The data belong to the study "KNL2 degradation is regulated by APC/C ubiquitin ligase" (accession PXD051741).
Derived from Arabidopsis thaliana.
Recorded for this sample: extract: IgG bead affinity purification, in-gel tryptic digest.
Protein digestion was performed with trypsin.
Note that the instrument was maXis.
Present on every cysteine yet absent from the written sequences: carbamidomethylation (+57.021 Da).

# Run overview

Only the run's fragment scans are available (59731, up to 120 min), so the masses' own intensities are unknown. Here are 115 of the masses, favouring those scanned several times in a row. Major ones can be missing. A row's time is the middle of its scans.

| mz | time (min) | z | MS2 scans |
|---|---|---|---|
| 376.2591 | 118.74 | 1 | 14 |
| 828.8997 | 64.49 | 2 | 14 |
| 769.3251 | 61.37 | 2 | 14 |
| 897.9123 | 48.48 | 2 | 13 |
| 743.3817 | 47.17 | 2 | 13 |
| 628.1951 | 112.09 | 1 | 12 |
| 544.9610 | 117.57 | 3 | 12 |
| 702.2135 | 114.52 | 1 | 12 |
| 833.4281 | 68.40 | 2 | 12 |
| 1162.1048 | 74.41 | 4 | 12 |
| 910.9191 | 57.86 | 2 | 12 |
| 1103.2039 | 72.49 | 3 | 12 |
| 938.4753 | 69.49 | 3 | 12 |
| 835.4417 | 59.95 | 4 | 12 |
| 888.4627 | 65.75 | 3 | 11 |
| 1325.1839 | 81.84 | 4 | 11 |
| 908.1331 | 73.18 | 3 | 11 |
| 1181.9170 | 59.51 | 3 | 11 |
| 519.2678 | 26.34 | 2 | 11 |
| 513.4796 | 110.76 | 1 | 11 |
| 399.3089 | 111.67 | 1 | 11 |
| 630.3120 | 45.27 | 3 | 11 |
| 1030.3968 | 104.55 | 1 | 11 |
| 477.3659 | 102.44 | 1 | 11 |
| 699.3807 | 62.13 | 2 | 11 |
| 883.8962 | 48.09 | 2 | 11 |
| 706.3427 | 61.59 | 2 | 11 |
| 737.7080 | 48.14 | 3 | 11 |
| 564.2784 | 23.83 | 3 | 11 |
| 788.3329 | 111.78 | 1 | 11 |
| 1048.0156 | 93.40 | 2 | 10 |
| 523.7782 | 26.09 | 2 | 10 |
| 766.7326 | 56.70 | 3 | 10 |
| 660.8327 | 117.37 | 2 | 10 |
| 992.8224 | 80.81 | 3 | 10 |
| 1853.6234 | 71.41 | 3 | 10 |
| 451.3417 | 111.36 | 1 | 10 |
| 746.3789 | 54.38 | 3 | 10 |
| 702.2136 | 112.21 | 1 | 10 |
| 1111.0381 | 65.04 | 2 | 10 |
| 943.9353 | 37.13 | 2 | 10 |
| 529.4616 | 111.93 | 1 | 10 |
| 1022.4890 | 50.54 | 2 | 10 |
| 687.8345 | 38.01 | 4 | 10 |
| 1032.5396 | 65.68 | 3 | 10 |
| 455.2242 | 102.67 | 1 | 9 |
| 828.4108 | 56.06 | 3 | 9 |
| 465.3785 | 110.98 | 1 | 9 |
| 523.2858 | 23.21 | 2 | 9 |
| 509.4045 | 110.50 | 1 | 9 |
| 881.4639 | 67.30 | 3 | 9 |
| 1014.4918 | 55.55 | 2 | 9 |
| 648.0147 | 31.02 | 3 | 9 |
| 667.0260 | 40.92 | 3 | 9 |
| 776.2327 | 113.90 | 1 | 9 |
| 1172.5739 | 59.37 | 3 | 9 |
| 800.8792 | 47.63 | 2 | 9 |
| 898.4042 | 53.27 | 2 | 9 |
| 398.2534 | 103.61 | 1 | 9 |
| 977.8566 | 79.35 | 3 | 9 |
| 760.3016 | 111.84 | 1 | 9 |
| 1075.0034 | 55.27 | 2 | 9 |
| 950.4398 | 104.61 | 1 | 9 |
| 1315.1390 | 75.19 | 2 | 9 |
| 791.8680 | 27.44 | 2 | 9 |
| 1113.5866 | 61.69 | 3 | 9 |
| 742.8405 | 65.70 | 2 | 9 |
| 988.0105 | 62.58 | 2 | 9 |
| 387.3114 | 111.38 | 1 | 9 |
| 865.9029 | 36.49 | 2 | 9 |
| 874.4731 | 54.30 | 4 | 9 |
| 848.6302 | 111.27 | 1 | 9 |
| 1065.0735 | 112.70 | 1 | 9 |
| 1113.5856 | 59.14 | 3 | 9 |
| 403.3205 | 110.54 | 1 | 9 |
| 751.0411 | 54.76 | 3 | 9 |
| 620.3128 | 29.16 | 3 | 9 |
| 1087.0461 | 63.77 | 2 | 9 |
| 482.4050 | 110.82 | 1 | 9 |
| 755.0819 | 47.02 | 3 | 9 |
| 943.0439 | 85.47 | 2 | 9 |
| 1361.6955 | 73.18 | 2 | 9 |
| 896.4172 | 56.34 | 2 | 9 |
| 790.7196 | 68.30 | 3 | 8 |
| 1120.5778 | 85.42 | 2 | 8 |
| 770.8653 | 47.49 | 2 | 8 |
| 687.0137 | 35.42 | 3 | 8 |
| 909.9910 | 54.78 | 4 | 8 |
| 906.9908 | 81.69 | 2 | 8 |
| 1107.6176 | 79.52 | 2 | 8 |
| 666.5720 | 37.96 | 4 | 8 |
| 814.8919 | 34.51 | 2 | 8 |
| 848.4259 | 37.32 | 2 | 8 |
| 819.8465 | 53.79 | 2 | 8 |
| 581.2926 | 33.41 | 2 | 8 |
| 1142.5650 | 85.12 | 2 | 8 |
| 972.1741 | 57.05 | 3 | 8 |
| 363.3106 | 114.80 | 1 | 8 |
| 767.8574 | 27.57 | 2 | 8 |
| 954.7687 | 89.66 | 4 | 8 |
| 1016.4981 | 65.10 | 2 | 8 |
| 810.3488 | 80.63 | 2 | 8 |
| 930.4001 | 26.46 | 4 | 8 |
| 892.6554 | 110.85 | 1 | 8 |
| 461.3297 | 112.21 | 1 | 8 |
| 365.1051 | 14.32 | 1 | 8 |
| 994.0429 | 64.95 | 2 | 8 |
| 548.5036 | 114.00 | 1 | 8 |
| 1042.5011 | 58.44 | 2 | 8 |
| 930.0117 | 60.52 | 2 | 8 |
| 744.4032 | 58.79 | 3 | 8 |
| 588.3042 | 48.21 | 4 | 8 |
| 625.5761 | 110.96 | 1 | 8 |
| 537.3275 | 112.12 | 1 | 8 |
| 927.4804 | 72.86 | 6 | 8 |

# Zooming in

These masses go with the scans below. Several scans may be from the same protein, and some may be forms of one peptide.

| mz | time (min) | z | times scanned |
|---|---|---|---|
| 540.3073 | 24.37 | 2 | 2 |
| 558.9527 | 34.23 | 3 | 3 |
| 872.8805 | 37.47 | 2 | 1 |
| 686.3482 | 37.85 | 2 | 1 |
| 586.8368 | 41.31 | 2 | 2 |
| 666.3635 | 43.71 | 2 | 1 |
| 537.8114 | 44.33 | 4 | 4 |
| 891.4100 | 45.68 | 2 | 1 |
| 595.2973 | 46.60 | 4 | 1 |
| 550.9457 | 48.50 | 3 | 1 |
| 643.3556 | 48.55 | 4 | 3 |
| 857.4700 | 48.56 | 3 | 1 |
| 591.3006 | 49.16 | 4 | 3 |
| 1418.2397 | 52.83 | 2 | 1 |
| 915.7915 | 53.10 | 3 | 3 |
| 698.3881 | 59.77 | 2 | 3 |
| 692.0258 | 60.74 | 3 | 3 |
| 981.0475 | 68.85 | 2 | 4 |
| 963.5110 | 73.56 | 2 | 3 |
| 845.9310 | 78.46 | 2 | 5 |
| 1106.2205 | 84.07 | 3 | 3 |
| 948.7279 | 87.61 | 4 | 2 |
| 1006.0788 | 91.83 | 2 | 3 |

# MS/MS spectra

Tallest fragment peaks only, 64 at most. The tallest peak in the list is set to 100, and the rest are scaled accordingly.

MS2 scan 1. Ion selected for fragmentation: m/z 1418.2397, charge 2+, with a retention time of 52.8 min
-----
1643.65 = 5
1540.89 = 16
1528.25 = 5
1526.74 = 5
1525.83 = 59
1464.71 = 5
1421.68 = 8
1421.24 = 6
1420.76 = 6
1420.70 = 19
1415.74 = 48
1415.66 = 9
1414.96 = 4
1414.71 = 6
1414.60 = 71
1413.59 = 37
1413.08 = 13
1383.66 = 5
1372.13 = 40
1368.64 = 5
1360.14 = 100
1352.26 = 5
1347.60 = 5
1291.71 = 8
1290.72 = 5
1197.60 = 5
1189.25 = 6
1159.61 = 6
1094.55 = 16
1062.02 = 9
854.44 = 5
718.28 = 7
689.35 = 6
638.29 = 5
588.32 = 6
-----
Candidate sequences: no confident match

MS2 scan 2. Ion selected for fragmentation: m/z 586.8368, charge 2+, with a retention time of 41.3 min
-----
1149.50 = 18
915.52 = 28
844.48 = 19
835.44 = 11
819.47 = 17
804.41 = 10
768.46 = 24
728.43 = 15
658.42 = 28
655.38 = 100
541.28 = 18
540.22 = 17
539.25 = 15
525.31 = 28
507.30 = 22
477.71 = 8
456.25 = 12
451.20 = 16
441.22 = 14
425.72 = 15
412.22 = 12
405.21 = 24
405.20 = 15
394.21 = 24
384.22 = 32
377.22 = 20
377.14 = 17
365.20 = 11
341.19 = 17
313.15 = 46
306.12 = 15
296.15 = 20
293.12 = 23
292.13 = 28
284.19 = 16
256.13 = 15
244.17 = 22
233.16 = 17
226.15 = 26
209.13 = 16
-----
Candidate sequences:
#1 SGFIIPQSVPK | likely
Protein: At1g31870 (BUD13, Q9C6S8), if the peptide is right
Fragment assignments: 655.38 y6, 313.15 int(PQS), 292.13 b3, 226.15 y2-H2O, 405.21 b4, 768.46 y7, 244.17 y2, 377.22 a4, 412.22 int(PQSV)

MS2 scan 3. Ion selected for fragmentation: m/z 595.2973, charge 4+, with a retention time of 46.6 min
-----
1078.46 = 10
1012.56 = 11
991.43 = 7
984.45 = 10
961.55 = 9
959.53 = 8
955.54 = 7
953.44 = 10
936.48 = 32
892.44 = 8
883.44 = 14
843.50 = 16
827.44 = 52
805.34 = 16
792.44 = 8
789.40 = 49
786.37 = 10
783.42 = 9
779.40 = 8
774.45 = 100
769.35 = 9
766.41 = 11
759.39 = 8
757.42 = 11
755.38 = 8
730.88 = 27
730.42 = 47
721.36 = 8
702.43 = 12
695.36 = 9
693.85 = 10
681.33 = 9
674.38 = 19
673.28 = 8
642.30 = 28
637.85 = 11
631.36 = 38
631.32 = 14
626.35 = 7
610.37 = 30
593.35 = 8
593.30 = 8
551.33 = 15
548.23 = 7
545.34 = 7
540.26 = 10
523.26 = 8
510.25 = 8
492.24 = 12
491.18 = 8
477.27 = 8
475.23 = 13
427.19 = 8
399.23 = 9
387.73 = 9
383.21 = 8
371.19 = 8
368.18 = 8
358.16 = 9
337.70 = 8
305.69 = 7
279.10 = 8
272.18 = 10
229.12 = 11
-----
Candidate sequences:
#1 VM[Oxidation]IDESNLADYVGKPVFHAEK | probable
Protein: Lon protease homolog 1, mitochondrial (LON1, P93655)
Fragment assignments: 827.44 y7, 730.88 y13^2+, 805.34 b7, 631.32 y5, 475.23 b4, 1012.56 y9, 637.85 y11^2+, 695.36 y12^2+, 673.28 b6-H2O, 955.54 y8

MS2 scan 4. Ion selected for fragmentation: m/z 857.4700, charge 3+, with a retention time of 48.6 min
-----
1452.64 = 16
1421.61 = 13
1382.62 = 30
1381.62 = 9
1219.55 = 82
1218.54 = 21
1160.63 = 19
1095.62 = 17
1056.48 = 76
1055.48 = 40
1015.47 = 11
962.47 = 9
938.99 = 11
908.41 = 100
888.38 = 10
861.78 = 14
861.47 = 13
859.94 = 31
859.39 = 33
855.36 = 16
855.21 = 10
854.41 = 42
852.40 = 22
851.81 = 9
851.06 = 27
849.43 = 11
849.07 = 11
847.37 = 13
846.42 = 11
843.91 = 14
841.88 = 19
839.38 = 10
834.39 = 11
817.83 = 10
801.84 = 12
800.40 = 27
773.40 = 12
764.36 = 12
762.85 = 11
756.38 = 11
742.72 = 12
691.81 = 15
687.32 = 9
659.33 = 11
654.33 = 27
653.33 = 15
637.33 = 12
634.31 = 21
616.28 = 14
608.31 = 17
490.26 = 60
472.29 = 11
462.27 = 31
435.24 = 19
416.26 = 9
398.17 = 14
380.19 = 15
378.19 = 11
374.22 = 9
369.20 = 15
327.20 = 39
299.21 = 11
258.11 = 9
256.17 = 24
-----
Candidate sequences:
#1 LHEVGTLAQISSIQGDQVILVGHR | possible
Protein: Lon protease homolog 1, mitochondrial (LON1, P93655), if the peptide is right
Fragment assignments: 1160.63 y22^2+, 369.20 y3, 380.19 b3, 637.33 b6, 938.99 b18^2+, 851.81 precursor-NH3^3+

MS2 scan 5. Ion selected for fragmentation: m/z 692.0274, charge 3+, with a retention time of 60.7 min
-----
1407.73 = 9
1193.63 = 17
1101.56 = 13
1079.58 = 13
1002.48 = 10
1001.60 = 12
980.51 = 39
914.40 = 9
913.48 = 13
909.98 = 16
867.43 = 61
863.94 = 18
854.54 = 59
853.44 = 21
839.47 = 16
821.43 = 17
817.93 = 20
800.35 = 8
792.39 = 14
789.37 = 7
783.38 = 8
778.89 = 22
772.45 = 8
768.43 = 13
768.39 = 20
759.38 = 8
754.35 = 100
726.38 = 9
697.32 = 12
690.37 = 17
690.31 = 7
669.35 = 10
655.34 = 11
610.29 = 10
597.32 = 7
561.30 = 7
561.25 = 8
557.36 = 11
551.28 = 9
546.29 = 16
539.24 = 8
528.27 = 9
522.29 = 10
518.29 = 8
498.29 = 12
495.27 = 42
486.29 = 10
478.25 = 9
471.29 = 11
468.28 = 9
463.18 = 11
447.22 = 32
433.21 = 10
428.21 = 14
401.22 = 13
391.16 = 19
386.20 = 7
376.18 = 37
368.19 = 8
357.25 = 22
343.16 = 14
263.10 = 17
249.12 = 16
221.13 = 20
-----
Candidate sequences:
#1 TFVGIATFDSTIHFYNLK | probable
Protein: Protein transport protein SEC24 B (SEC24B, Q9M291) (or a close relative)
Fragment assignments: 778.89 y13^2+, 221.13 a2, 863.94 y15^2+, 821.43 y6, 690.37 b7, 249.12 b2, 913.48 y16^2+, 518.29 b5

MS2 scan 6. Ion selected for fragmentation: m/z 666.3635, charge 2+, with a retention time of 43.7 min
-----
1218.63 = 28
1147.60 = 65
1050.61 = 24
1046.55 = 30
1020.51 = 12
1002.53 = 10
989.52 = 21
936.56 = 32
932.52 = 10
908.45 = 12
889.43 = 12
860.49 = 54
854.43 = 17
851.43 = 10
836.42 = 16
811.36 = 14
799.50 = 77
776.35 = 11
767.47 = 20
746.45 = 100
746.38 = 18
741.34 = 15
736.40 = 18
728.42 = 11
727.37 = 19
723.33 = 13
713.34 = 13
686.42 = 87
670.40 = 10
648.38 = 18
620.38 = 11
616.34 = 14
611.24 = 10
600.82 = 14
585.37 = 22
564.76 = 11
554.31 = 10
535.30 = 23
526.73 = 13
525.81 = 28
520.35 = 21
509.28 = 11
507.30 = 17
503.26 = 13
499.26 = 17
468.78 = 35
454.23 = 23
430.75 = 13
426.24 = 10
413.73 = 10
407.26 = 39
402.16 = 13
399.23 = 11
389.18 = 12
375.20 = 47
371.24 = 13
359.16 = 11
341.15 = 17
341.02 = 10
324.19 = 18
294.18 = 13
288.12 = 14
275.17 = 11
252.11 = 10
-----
Candidate sequences:
#1 IATGENPEILFK | confident
Protein: Coatomer subunit delta (At5g05010, Q93Y22)
Fragment assignments: 746.45 y6, 1147.60 y10, 860.49 y7, 407.26 y3, 1046.55 y9, 1218.63 y11, 454.23 b5-H2O, 520.35 y4, 989.52 y8, 341.15 int(ENP), 288.12 int(TGE), 600.82 y11-H2O^2+, 294.18 y2, 430.75 y7^2+, 402.16 int(TGEN), 908.45 b9-NH3, 728.42 y6-H2O, 359.16 int(ATGE)

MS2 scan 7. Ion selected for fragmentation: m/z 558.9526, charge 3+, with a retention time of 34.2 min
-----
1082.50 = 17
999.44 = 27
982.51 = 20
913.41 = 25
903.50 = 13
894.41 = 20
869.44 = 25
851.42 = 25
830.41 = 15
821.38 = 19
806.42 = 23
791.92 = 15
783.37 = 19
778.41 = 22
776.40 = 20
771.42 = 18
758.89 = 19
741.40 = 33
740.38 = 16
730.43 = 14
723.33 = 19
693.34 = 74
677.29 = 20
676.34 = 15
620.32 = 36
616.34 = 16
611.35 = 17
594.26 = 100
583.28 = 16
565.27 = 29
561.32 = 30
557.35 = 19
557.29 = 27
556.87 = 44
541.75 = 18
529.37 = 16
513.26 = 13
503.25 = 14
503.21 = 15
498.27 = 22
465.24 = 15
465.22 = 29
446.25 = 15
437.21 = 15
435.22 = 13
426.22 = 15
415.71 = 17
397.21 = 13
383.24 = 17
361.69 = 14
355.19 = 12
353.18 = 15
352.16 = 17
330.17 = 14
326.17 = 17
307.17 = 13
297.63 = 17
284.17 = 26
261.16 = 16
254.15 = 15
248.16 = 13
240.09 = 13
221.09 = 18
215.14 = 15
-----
Candidate sequences:
#1 HQAQEVLEELDVHK | confident
Protein: Lon protease homolog 1, mitochondrial (LON1, P93655)
Fragment assignments: 594.26 b5, 693.34 b6, 465.22 b4, 284.17 y2, 851.42 y7-H2O, 869.44 y7, 806.42 b7, 498.27 y4, 982.51 y8, 352.16 int(DVH), 297.63 b5^2+, 611.35 y5, 383.24 y3, 740.38 y6, 465.24 int(LDVH), 426.22 y7-H2O^2+, 361.69 y6-H2O^2+, 435.22 y7^2+

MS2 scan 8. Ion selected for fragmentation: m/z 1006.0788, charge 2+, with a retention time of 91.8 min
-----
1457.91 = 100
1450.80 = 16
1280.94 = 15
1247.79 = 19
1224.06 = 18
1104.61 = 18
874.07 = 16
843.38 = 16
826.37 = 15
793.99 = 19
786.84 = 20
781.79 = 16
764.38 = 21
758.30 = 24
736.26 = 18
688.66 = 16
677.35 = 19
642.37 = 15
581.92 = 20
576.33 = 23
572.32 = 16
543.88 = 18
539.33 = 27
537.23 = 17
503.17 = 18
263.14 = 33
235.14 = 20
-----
Candidate sequences:
#1 YVYQPIEALFLLLVTTK | possible
Protein: Coatomer subunit delta (At5g05010, Q93Y22), if the peptide is right
Fragment assignments: 1457.91 y13, 263.14 b2, 235.14 a2, 537.23 b4-NH3, 1450.80 b12

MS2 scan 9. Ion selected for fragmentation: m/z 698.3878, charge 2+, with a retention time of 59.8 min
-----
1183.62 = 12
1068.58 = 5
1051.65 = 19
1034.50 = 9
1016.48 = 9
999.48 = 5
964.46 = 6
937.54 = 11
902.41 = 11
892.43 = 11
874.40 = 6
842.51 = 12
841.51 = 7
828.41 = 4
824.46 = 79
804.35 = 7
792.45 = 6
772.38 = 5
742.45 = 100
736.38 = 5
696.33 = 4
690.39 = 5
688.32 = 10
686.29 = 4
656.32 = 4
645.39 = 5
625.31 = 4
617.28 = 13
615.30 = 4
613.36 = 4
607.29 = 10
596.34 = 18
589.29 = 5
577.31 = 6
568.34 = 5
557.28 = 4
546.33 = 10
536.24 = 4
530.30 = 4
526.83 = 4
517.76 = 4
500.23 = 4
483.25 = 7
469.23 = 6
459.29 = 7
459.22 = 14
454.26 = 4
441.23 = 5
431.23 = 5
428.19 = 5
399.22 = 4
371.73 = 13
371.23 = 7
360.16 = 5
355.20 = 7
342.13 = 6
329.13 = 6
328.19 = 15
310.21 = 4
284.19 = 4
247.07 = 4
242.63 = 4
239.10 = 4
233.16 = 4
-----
Candidate sequences:
#1 VIDMIPNPLLDR | likely
Protein: Lon protease homolog 1, mitochondrial (LON1, P93655), if the peptide is right
Fragment assignments: 824.46 y7, 596.34 y5-NH3, 328.19 b3, 459.22 b4, 1183.62 y10, 937.54 y8, 355.20 y6-H2O^2+, 431.23 a4, 1068.58 y9, 360.16 int(IDM), 441.23 b4-H2O, 613.36 y5

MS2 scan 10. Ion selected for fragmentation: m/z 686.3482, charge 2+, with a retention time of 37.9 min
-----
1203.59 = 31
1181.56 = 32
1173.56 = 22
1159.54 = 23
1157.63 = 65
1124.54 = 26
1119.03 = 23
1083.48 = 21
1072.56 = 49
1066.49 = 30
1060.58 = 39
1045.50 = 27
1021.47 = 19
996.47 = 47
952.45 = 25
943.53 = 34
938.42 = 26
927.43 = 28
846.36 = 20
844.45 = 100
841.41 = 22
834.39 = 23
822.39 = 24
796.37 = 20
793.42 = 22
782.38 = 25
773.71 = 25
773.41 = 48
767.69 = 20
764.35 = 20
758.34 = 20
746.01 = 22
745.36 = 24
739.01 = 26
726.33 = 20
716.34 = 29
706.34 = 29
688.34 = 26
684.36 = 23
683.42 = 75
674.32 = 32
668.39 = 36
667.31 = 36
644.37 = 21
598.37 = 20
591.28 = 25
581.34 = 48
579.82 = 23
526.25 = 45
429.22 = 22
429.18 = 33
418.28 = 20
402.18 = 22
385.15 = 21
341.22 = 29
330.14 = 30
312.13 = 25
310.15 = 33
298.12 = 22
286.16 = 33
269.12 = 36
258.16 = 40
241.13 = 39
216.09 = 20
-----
Candidate sequences:
#1 APMEVAEITSAPR | confident
Protein: E3 ubiquitin ligase PQT3-like (At5g47430, B9DFV2)
Fragment assignments: 844.45 y8, 1072.56 y10, 773.41 y7, 943.53 y9, 429.18 b4, 1203.59 y11, 841.41 b8, 644.37 y6

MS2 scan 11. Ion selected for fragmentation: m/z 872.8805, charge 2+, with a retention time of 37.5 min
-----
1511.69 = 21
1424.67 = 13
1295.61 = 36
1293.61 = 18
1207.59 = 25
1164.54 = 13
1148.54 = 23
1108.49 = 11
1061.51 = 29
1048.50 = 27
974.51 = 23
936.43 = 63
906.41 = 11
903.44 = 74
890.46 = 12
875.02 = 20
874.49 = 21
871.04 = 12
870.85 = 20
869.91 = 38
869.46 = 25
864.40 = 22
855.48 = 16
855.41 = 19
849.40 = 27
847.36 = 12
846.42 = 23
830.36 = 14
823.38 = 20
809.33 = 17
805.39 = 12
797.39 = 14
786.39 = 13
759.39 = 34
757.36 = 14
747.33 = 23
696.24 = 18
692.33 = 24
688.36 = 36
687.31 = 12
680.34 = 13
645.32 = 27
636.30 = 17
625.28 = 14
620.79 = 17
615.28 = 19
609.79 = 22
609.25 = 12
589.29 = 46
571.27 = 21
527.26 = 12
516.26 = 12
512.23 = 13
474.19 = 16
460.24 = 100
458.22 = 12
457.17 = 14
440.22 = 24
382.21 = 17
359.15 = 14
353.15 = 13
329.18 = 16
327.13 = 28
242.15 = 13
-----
Candidate sequences:
#1 DYN[Deamidated]GSSALSTAESENAK | possible
Protein: Protein NPGR2 (NPGR2, Q66GN3), if the peptide is right
Fragment assignments: 936.43 y9, 849.40 y8, 1207.59 y12, 696.24 b7, 809.33 b8, 516.26 y10-H2O^2+

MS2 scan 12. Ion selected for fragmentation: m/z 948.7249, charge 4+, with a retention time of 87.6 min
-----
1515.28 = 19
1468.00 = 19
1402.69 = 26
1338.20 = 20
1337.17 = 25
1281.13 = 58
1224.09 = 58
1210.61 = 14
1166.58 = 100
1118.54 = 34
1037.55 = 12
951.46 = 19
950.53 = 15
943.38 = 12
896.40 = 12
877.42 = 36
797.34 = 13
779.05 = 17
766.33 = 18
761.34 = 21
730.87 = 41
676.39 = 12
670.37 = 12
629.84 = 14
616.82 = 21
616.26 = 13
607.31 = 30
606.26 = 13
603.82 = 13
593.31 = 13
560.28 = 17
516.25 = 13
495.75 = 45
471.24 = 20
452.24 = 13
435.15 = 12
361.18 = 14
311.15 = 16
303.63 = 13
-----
Candidate sequences:
#1 GHAGDPASALLELLDPEQNANFLDHYLDVTIDLSK | possible
Protein: Lon protease homolog 1, mitochondrial (LON1, P93655), if the peptide is right
Fragment assignments: 1166.58 y20^2+, 1224.09 y21^2+, 495.75 b11^2+, 730.87 b15^2+, 877.42 b10, 1337.17 y23^2+, 616.82 b13^2+, 471.24 int(ELLD), 560.28 b12^2+, 606.26 b7, 303.63 b7^2+, 676.39 y6

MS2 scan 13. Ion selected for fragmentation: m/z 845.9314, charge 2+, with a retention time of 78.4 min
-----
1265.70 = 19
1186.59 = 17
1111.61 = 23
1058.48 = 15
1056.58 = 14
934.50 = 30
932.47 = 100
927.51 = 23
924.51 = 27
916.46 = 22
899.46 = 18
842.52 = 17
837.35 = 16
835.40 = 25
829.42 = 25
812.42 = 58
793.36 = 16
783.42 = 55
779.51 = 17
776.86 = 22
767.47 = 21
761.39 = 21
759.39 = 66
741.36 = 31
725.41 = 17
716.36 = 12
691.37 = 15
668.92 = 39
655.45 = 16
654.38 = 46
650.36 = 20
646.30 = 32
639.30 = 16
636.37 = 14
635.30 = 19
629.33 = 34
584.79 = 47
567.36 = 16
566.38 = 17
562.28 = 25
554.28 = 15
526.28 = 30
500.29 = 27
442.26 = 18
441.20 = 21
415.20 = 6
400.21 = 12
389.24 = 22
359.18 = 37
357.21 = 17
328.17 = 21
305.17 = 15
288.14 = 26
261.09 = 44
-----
Candidate sequences: no confident match

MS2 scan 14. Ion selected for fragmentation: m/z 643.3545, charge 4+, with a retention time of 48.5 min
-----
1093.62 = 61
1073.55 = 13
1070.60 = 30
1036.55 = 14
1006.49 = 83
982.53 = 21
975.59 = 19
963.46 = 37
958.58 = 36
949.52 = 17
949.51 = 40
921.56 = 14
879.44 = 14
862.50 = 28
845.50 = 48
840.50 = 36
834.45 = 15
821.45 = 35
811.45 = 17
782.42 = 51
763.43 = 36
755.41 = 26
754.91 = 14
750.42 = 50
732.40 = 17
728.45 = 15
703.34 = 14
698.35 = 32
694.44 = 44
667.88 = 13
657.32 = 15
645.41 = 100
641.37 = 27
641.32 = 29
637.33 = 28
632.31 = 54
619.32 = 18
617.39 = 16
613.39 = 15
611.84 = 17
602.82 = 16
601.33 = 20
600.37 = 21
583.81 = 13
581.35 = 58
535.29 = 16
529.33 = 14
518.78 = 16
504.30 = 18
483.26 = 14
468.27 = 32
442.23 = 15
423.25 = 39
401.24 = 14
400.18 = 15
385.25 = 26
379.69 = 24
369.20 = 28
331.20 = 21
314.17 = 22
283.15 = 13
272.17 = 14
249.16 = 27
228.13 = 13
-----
Candidate sequences:
#1 LHEVGTLAQISSIQGDQVILVGHR | confident
Protein: Lon protease homolog 1, mitochondrial (LON1, P93655)
Fragment assignments: 1093.62 y10, 581.35 y5, 750.42 b7, 694.44 y6, 949.51 b9, 821.45 b8, 468.27 y4, 369.20 y3, 637.33 b6, 619.32 b6-H2O, 732.40 b7-H2O, 811.45 y15^2+, 602.82 y11-NH3^2+, 400.18 int(GDQV), 921.56 y8, 754.91 y14^2+, 667.88 y12^2+

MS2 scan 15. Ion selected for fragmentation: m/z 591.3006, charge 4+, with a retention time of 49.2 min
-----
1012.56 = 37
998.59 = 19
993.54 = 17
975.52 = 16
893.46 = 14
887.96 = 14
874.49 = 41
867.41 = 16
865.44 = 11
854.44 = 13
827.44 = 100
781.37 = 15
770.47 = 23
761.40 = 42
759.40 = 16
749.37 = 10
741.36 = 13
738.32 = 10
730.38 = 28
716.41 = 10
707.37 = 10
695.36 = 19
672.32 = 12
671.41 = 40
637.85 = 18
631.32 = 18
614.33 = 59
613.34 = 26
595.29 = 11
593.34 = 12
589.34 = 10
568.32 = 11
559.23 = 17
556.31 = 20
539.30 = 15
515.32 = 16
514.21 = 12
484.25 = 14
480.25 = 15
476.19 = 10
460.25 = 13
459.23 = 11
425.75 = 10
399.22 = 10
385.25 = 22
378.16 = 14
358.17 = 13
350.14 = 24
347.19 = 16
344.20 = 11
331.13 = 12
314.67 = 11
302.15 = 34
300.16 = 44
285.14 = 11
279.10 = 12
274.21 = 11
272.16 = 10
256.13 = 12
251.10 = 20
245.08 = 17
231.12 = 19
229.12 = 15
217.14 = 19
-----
Relative to scan 3, the neutral mass is about 15.99 Da lighter. The peaks in common include scan 3's y5, y7, y9, y11^2+ and y12^2+. Moved by the same mass: that scan's b4 to 459.23.
Candidate sequences:
#1 VMIDESNLADYVGKPVFHAEK | confident
Protein: Lon protease homolog 1, mitochondrial (LON1, P93655)
Fragment assignments: 827.44 y7, 300.16 int(LAD), 1012.56 y9, 730.38 y6, 350.14 int(ADY), 556.31 y10^2+, 695.36 y12^2+, 231.12 b2, 637.85 y11^2+, 631.32 y5, 347.19 y3, 378.16 int(DYV), 887.96 y16^2+, 484.25 y4, 344.20 b3, 459.23 b4

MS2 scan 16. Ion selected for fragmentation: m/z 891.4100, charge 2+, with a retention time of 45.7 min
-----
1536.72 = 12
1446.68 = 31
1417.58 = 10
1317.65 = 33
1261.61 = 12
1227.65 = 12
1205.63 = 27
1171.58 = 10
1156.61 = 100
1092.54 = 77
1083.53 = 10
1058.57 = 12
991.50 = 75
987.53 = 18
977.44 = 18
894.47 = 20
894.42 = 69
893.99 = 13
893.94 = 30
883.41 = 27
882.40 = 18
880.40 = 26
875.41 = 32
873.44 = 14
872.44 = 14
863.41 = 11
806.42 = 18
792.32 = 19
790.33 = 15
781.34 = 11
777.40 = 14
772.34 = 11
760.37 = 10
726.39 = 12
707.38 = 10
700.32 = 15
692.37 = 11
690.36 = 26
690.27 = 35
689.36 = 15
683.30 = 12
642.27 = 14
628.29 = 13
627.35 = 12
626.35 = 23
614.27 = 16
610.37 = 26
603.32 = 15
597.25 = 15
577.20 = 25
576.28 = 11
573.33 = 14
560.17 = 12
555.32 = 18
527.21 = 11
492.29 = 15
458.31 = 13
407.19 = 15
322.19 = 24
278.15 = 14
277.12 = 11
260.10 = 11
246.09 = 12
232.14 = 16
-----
Candidate sequences:
#1 NMDSELTGQNAEAVFR | confident
Protein: At1g31870 (BUD13, Q9C6S8)
Fragment assignments: 1092.54 y10, 991.50 y9, 690.27 b6, 1317.65 y12-NH3, 1205.63 y11, 577.20 b5, 322.19 y2, 882.40 precursor-H2O^2+, 806.42 y7, 492.29 y4, 603.32 y11^2+, 560.17 b5-NH3, 246.09 b2, 1536.72 y14, 692.37 y6
Apparently also in the isolation window: LLEQAAPSSQFPPLQR, 2+, precursor 891.48. Ions: 555.32 b5, 610.37 y5, 626.35 b6, 1156.61 y10, 1227.65 y11

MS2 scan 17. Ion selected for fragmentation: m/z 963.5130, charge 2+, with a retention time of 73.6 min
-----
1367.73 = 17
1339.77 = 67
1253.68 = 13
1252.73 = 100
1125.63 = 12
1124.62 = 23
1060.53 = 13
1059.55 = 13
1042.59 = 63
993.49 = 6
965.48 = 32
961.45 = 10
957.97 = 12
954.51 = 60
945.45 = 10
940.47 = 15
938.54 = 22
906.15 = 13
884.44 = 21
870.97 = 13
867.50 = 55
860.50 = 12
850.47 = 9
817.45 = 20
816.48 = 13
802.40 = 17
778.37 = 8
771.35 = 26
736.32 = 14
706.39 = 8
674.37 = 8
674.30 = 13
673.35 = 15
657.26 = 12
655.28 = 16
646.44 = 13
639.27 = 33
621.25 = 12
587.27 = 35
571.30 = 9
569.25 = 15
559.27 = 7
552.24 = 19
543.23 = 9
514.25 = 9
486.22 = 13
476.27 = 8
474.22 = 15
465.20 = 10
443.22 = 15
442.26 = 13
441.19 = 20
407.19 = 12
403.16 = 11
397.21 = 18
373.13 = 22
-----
Candidate sequences:
#1 QEDLTSPLPGWIIESLK | probable
Protein: F17A17.37 protein (ATHA2-1, Q9SFB1)
Fragment assignments: 1252.73 y11, 1339.77 y12, 1042.59 y9, 954.51 precursor-H2O^2+, 587.27 b5, 771.35 b7, 373.13 b3, 884.44 b8, 569.25 b5-H2O, 674.30 b6, 486.22 b4, 657.26 b6-NH3, 476.27 y4, 559.27 a5

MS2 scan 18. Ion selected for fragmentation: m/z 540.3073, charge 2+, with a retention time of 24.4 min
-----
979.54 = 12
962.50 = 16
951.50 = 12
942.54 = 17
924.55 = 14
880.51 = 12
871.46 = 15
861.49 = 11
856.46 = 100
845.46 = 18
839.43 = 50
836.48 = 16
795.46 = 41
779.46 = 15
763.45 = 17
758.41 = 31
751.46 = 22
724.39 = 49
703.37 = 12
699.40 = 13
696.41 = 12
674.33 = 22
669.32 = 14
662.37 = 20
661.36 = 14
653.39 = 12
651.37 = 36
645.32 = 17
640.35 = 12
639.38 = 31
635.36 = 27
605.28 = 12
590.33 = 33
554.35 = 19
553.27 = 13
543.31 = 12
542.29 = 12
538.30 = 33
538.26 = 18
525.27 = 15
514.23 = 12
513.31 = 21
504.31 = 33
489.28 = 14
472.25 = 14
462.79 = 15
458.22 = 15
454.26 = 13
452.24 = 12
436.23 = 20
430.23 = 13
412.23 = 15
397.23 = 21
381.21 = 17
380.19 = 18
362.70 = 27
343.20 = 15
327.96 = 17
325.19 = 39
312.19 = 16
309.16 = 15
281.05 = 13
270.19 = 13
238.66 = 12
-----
Candidate sequences: no confident match

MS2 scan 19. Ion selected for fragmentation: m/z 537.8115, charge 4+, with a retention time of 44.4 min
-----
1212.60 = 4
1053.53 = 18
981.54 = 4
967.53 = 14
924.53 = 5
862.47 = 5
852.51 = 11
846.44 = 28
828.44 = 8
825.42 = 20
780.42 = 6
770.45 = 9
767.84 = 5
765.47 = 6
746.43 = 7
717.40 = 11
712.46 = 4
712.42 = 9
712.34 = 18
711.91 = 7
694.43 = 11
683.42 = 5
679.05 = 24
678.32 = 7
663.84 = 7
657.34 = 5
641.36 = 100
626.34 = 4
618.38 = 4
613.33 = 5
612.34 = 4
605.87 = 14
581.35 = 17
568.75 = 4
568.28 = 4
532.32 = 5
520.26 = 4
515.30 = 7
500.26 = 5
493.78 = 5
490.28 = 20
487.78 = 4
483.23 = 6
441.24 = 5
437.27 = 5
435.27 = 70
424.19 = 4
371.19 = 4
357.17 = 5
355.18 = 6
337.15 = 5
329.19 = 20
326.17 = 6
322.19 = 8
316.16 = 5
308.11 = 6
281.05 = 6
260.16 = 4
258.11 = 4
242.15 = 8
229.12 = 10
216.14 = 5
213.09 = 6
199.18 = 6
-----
Candidate sequences: no peptide assigned

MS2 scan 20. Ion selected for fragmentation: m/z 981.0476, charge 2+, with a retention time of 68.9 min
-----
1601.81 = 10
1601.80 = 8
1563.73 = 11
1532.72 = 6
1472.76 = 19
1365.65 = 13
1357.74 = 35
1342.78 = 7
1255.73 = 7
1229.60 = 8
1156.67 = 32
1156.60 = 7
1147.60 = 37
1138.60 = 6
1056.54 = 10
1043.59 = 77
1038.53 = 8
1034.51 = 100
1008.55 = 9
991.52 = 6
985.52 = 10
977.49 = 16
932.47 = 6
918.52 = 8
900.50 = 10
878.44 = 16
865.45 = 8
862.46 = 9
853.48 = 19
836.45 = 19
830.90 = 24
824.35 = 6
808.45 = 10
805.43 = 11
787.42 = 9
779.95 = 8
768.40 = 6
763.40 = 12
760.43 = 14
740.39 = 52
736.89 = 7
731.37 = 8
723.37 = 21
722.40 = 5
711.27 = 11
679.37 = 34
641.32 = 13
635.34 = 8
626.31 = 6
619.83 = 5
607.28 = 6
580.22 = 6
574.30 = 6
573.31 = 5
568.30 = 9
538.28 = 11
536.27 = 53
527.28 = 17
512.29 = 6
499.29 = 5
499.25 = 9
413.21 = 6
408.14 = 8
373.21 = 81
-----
Candidate sequences:
#1 LMVFQSVLPSVGIGALSSR | probable
Protein: Protein transport protein SEC24 B (SEC24B, Q9M291)
Fragment assignments: 1043.59 y11, 1156.67 y12, 760.43 y8, 805.43 b7, 900.50 b8-H2O, 787.42 b7-H2O, 918.52 b8, 1255.73 y13, 1342.78 y14, 573.31 y6-NH3

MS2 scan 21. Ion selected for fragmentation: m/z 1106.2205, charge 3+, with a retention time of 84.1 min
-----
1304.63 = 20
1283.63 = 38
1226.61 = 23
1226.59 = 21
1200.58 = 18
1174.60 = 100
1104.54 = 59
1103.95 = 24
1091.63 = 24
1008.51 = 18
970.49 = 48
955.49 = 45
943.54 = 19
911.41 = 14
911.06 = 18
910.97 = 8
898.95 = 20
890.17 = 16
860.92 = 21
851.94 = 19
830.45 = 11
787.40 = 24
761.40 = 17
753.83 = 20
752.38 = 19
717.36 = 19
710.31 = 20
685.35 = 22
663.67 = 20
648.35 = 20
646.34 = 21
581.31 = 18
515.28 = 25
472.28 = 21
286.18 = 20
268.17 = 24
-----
Candidate sequences:
#1 VSVPSQSGDLPLQTLYNSFGGDVYAWAFVAK | possible
Protein: F17A17.37 protein (ATHA2-1, Q9SFB1), if the peptide is right
Fragment assignments: 970.49 b10, 955.49 y8, 1283.63 y12, 268.17 y5^2+, 1226.61 y11, 685.35 b7, 286.18 b3

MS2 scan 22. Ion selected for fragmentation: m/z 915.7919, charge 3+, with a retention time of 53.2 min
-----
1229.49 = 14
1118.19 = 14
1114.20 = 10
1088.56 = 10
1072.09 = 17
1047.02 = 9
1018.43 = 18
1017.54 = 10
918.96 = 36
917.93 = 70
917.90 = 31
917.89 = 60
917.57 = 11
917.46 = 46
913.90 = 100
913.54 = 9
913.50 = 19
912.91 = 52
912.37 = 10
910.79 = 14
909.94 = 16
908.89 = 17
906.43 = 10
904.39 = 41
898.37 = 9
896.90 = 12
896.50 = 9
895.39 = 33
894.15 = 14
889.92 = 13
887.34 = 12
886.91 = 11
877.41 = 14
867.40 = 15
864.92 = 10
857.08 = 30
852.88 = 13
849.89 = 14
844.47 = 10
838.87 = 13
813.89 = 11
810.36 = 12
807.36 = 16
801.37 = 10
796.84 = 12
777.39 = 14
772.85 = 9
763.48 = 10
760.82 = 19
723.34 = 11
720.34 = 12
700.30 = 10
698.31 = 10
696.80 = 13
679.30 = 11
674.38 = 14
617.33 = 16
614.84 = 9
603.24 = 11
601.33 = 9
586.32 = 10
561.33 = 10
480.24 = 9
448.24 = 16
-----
Candidate sequences:
#1 NQLMESLKAEGEDVIEDVKPTGQSK | possible
Protein: Coatomer subunit delta (At5g05010, Q93Y22), if the peptide is right
Fragment assignments: 617.33 y6, 723.34 b13^2+, 844.47 y8, 1088.56 y10, 772.85 b14^2+, 601.33 y11^2+

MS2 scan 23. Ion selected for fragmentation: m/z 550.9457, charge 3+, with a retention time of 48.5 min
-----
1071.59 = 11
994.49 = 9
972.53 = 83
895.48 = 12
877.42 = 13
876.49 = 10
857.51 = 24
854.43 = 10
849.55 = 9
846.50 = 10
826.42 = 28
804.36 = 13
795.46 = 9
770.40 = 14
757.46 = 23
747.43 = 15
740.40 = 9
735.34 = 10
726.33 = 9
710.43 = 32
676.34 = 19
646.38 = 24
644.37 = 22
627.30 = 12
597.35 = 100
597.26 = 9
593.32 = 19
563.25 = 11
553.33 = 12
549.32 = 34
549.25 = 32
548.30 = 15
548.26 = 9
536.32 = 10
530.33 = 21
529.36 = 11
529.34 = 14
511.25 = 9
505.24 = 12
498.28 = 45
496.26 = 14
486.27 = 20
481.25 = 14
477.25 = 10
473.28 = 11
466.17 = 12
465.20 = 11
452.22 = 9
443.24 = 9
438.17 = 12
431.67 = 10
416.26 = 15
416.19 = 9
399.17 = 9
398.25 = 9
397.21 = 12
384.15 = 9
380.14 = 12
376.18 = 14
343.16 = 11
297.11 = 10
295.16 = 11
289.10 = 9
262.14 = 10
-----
Candidate sequences:
#1 GSGGASYVDFLVSVHR | probable
Protein: Protein transport protein SEC24 B (SEC24B, Q9M291)
Fragment assignments: 597.35 y5, 972.53 y8, 498.28 y4, 710.43 y6, 857.51 y7, 481.25 y4-NH3, 465.20 int(SYVD), 1071.59 y9, 399.17 b6-H2O

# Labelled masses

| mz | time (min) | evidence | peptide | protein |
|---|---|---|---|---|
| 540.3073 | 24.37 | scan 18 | unknown | - |
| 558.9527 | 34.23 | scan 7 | HQAQEVLEELDVHK | LON1 |
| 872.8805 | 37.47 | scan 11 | DYN[Deamidated]GSSALSTAESENAK (uncertain) | NPGR2, if the peptide is right |
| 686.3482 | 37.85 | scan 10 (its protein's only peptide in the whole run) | APMEVAEITSAPR | At5g47430 (rests on one peptide) |
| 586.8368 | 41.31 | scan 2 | SGFIIPQSVPK (uncertain) | BUD13, if the peptide is right |
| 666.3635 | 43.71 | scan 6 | IATGENPEILFK | At5g05010 |
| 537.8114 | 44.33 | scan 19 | unknown | - |
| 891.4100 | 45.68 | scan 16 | NMDSELTGQNAEAVFR | BUD13 |
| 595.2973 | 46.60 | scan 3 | VM[Oxidation]IDESNLADYVGKPVFHAEK | LON1 |
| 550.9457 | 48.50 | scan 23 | GSGGASYVDFLVSVHR | SEC24B |
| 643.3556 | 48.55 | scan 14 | LHEVGTLAQISSIQGDQVILVGHR | LON1 |
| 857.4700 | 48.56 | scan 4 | LHEVGTLAQISSIQGDQVILVGHR (uncertain) | LON1, if the peptide is right |
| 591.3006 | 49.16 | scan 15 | VMIDESNLADYVGKPVFHAEK | LON1 |
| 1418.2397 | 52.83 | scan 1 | unknown | - |
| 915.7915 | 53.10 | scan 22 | NQLMESLKAEGEDVIEDVKPTGQSK (uncertain) | At5g05010, if the peptide is right |
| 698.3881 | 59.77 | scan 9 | VIDMIPNPLLDR (uncertain) | LON1, if the peptide is right |
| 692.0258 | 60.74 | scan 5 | TFVGIATFDSTIHFYNLK | SEC24B (or a close relative) |
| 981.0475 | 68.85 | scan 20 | LMVFQSVLPSVGIGALSSR | SEC24B |
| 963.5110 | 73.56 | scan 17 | QEDLTSPLPGWIIESLK | ATHA2-1 |
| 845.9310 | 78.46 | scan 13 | unknown | - |
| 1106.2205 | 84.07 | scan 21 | VSVPSQSGDLPLQTLYNSFGGDVYAWAFVAK (uncertain) | ATHA2-1, if the peptide is right |
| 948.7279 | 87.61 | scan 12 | GHAGDPASALLELLDPEQNANFLDHYLDVTIDLSK (uncertain) | LON1, if the peptide is right |
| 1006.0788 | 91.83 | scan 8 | YVYQPIEALFLLLVTTK (uncertain) | At5g05010, if the peptide is right |

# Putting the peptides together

- Scans 3, 7, 14 and 15: 3 peptides of Lon protease homolog 1, mitochondrial (LON1, P93655). These scans cover residues 175-198, 283-296 and 727-747 of its 940 residues. Scans 4, 9 and 12 may belong here too.
- Scans 5, 20 and 23: 3 peptides of Protein transport protein SEC24 B (SEC24B, Q9M291). These scans cover residues 546-563, 638-656 and 1074-1089 of its 1096 residues. 1 of the peptides could also come from a close relative.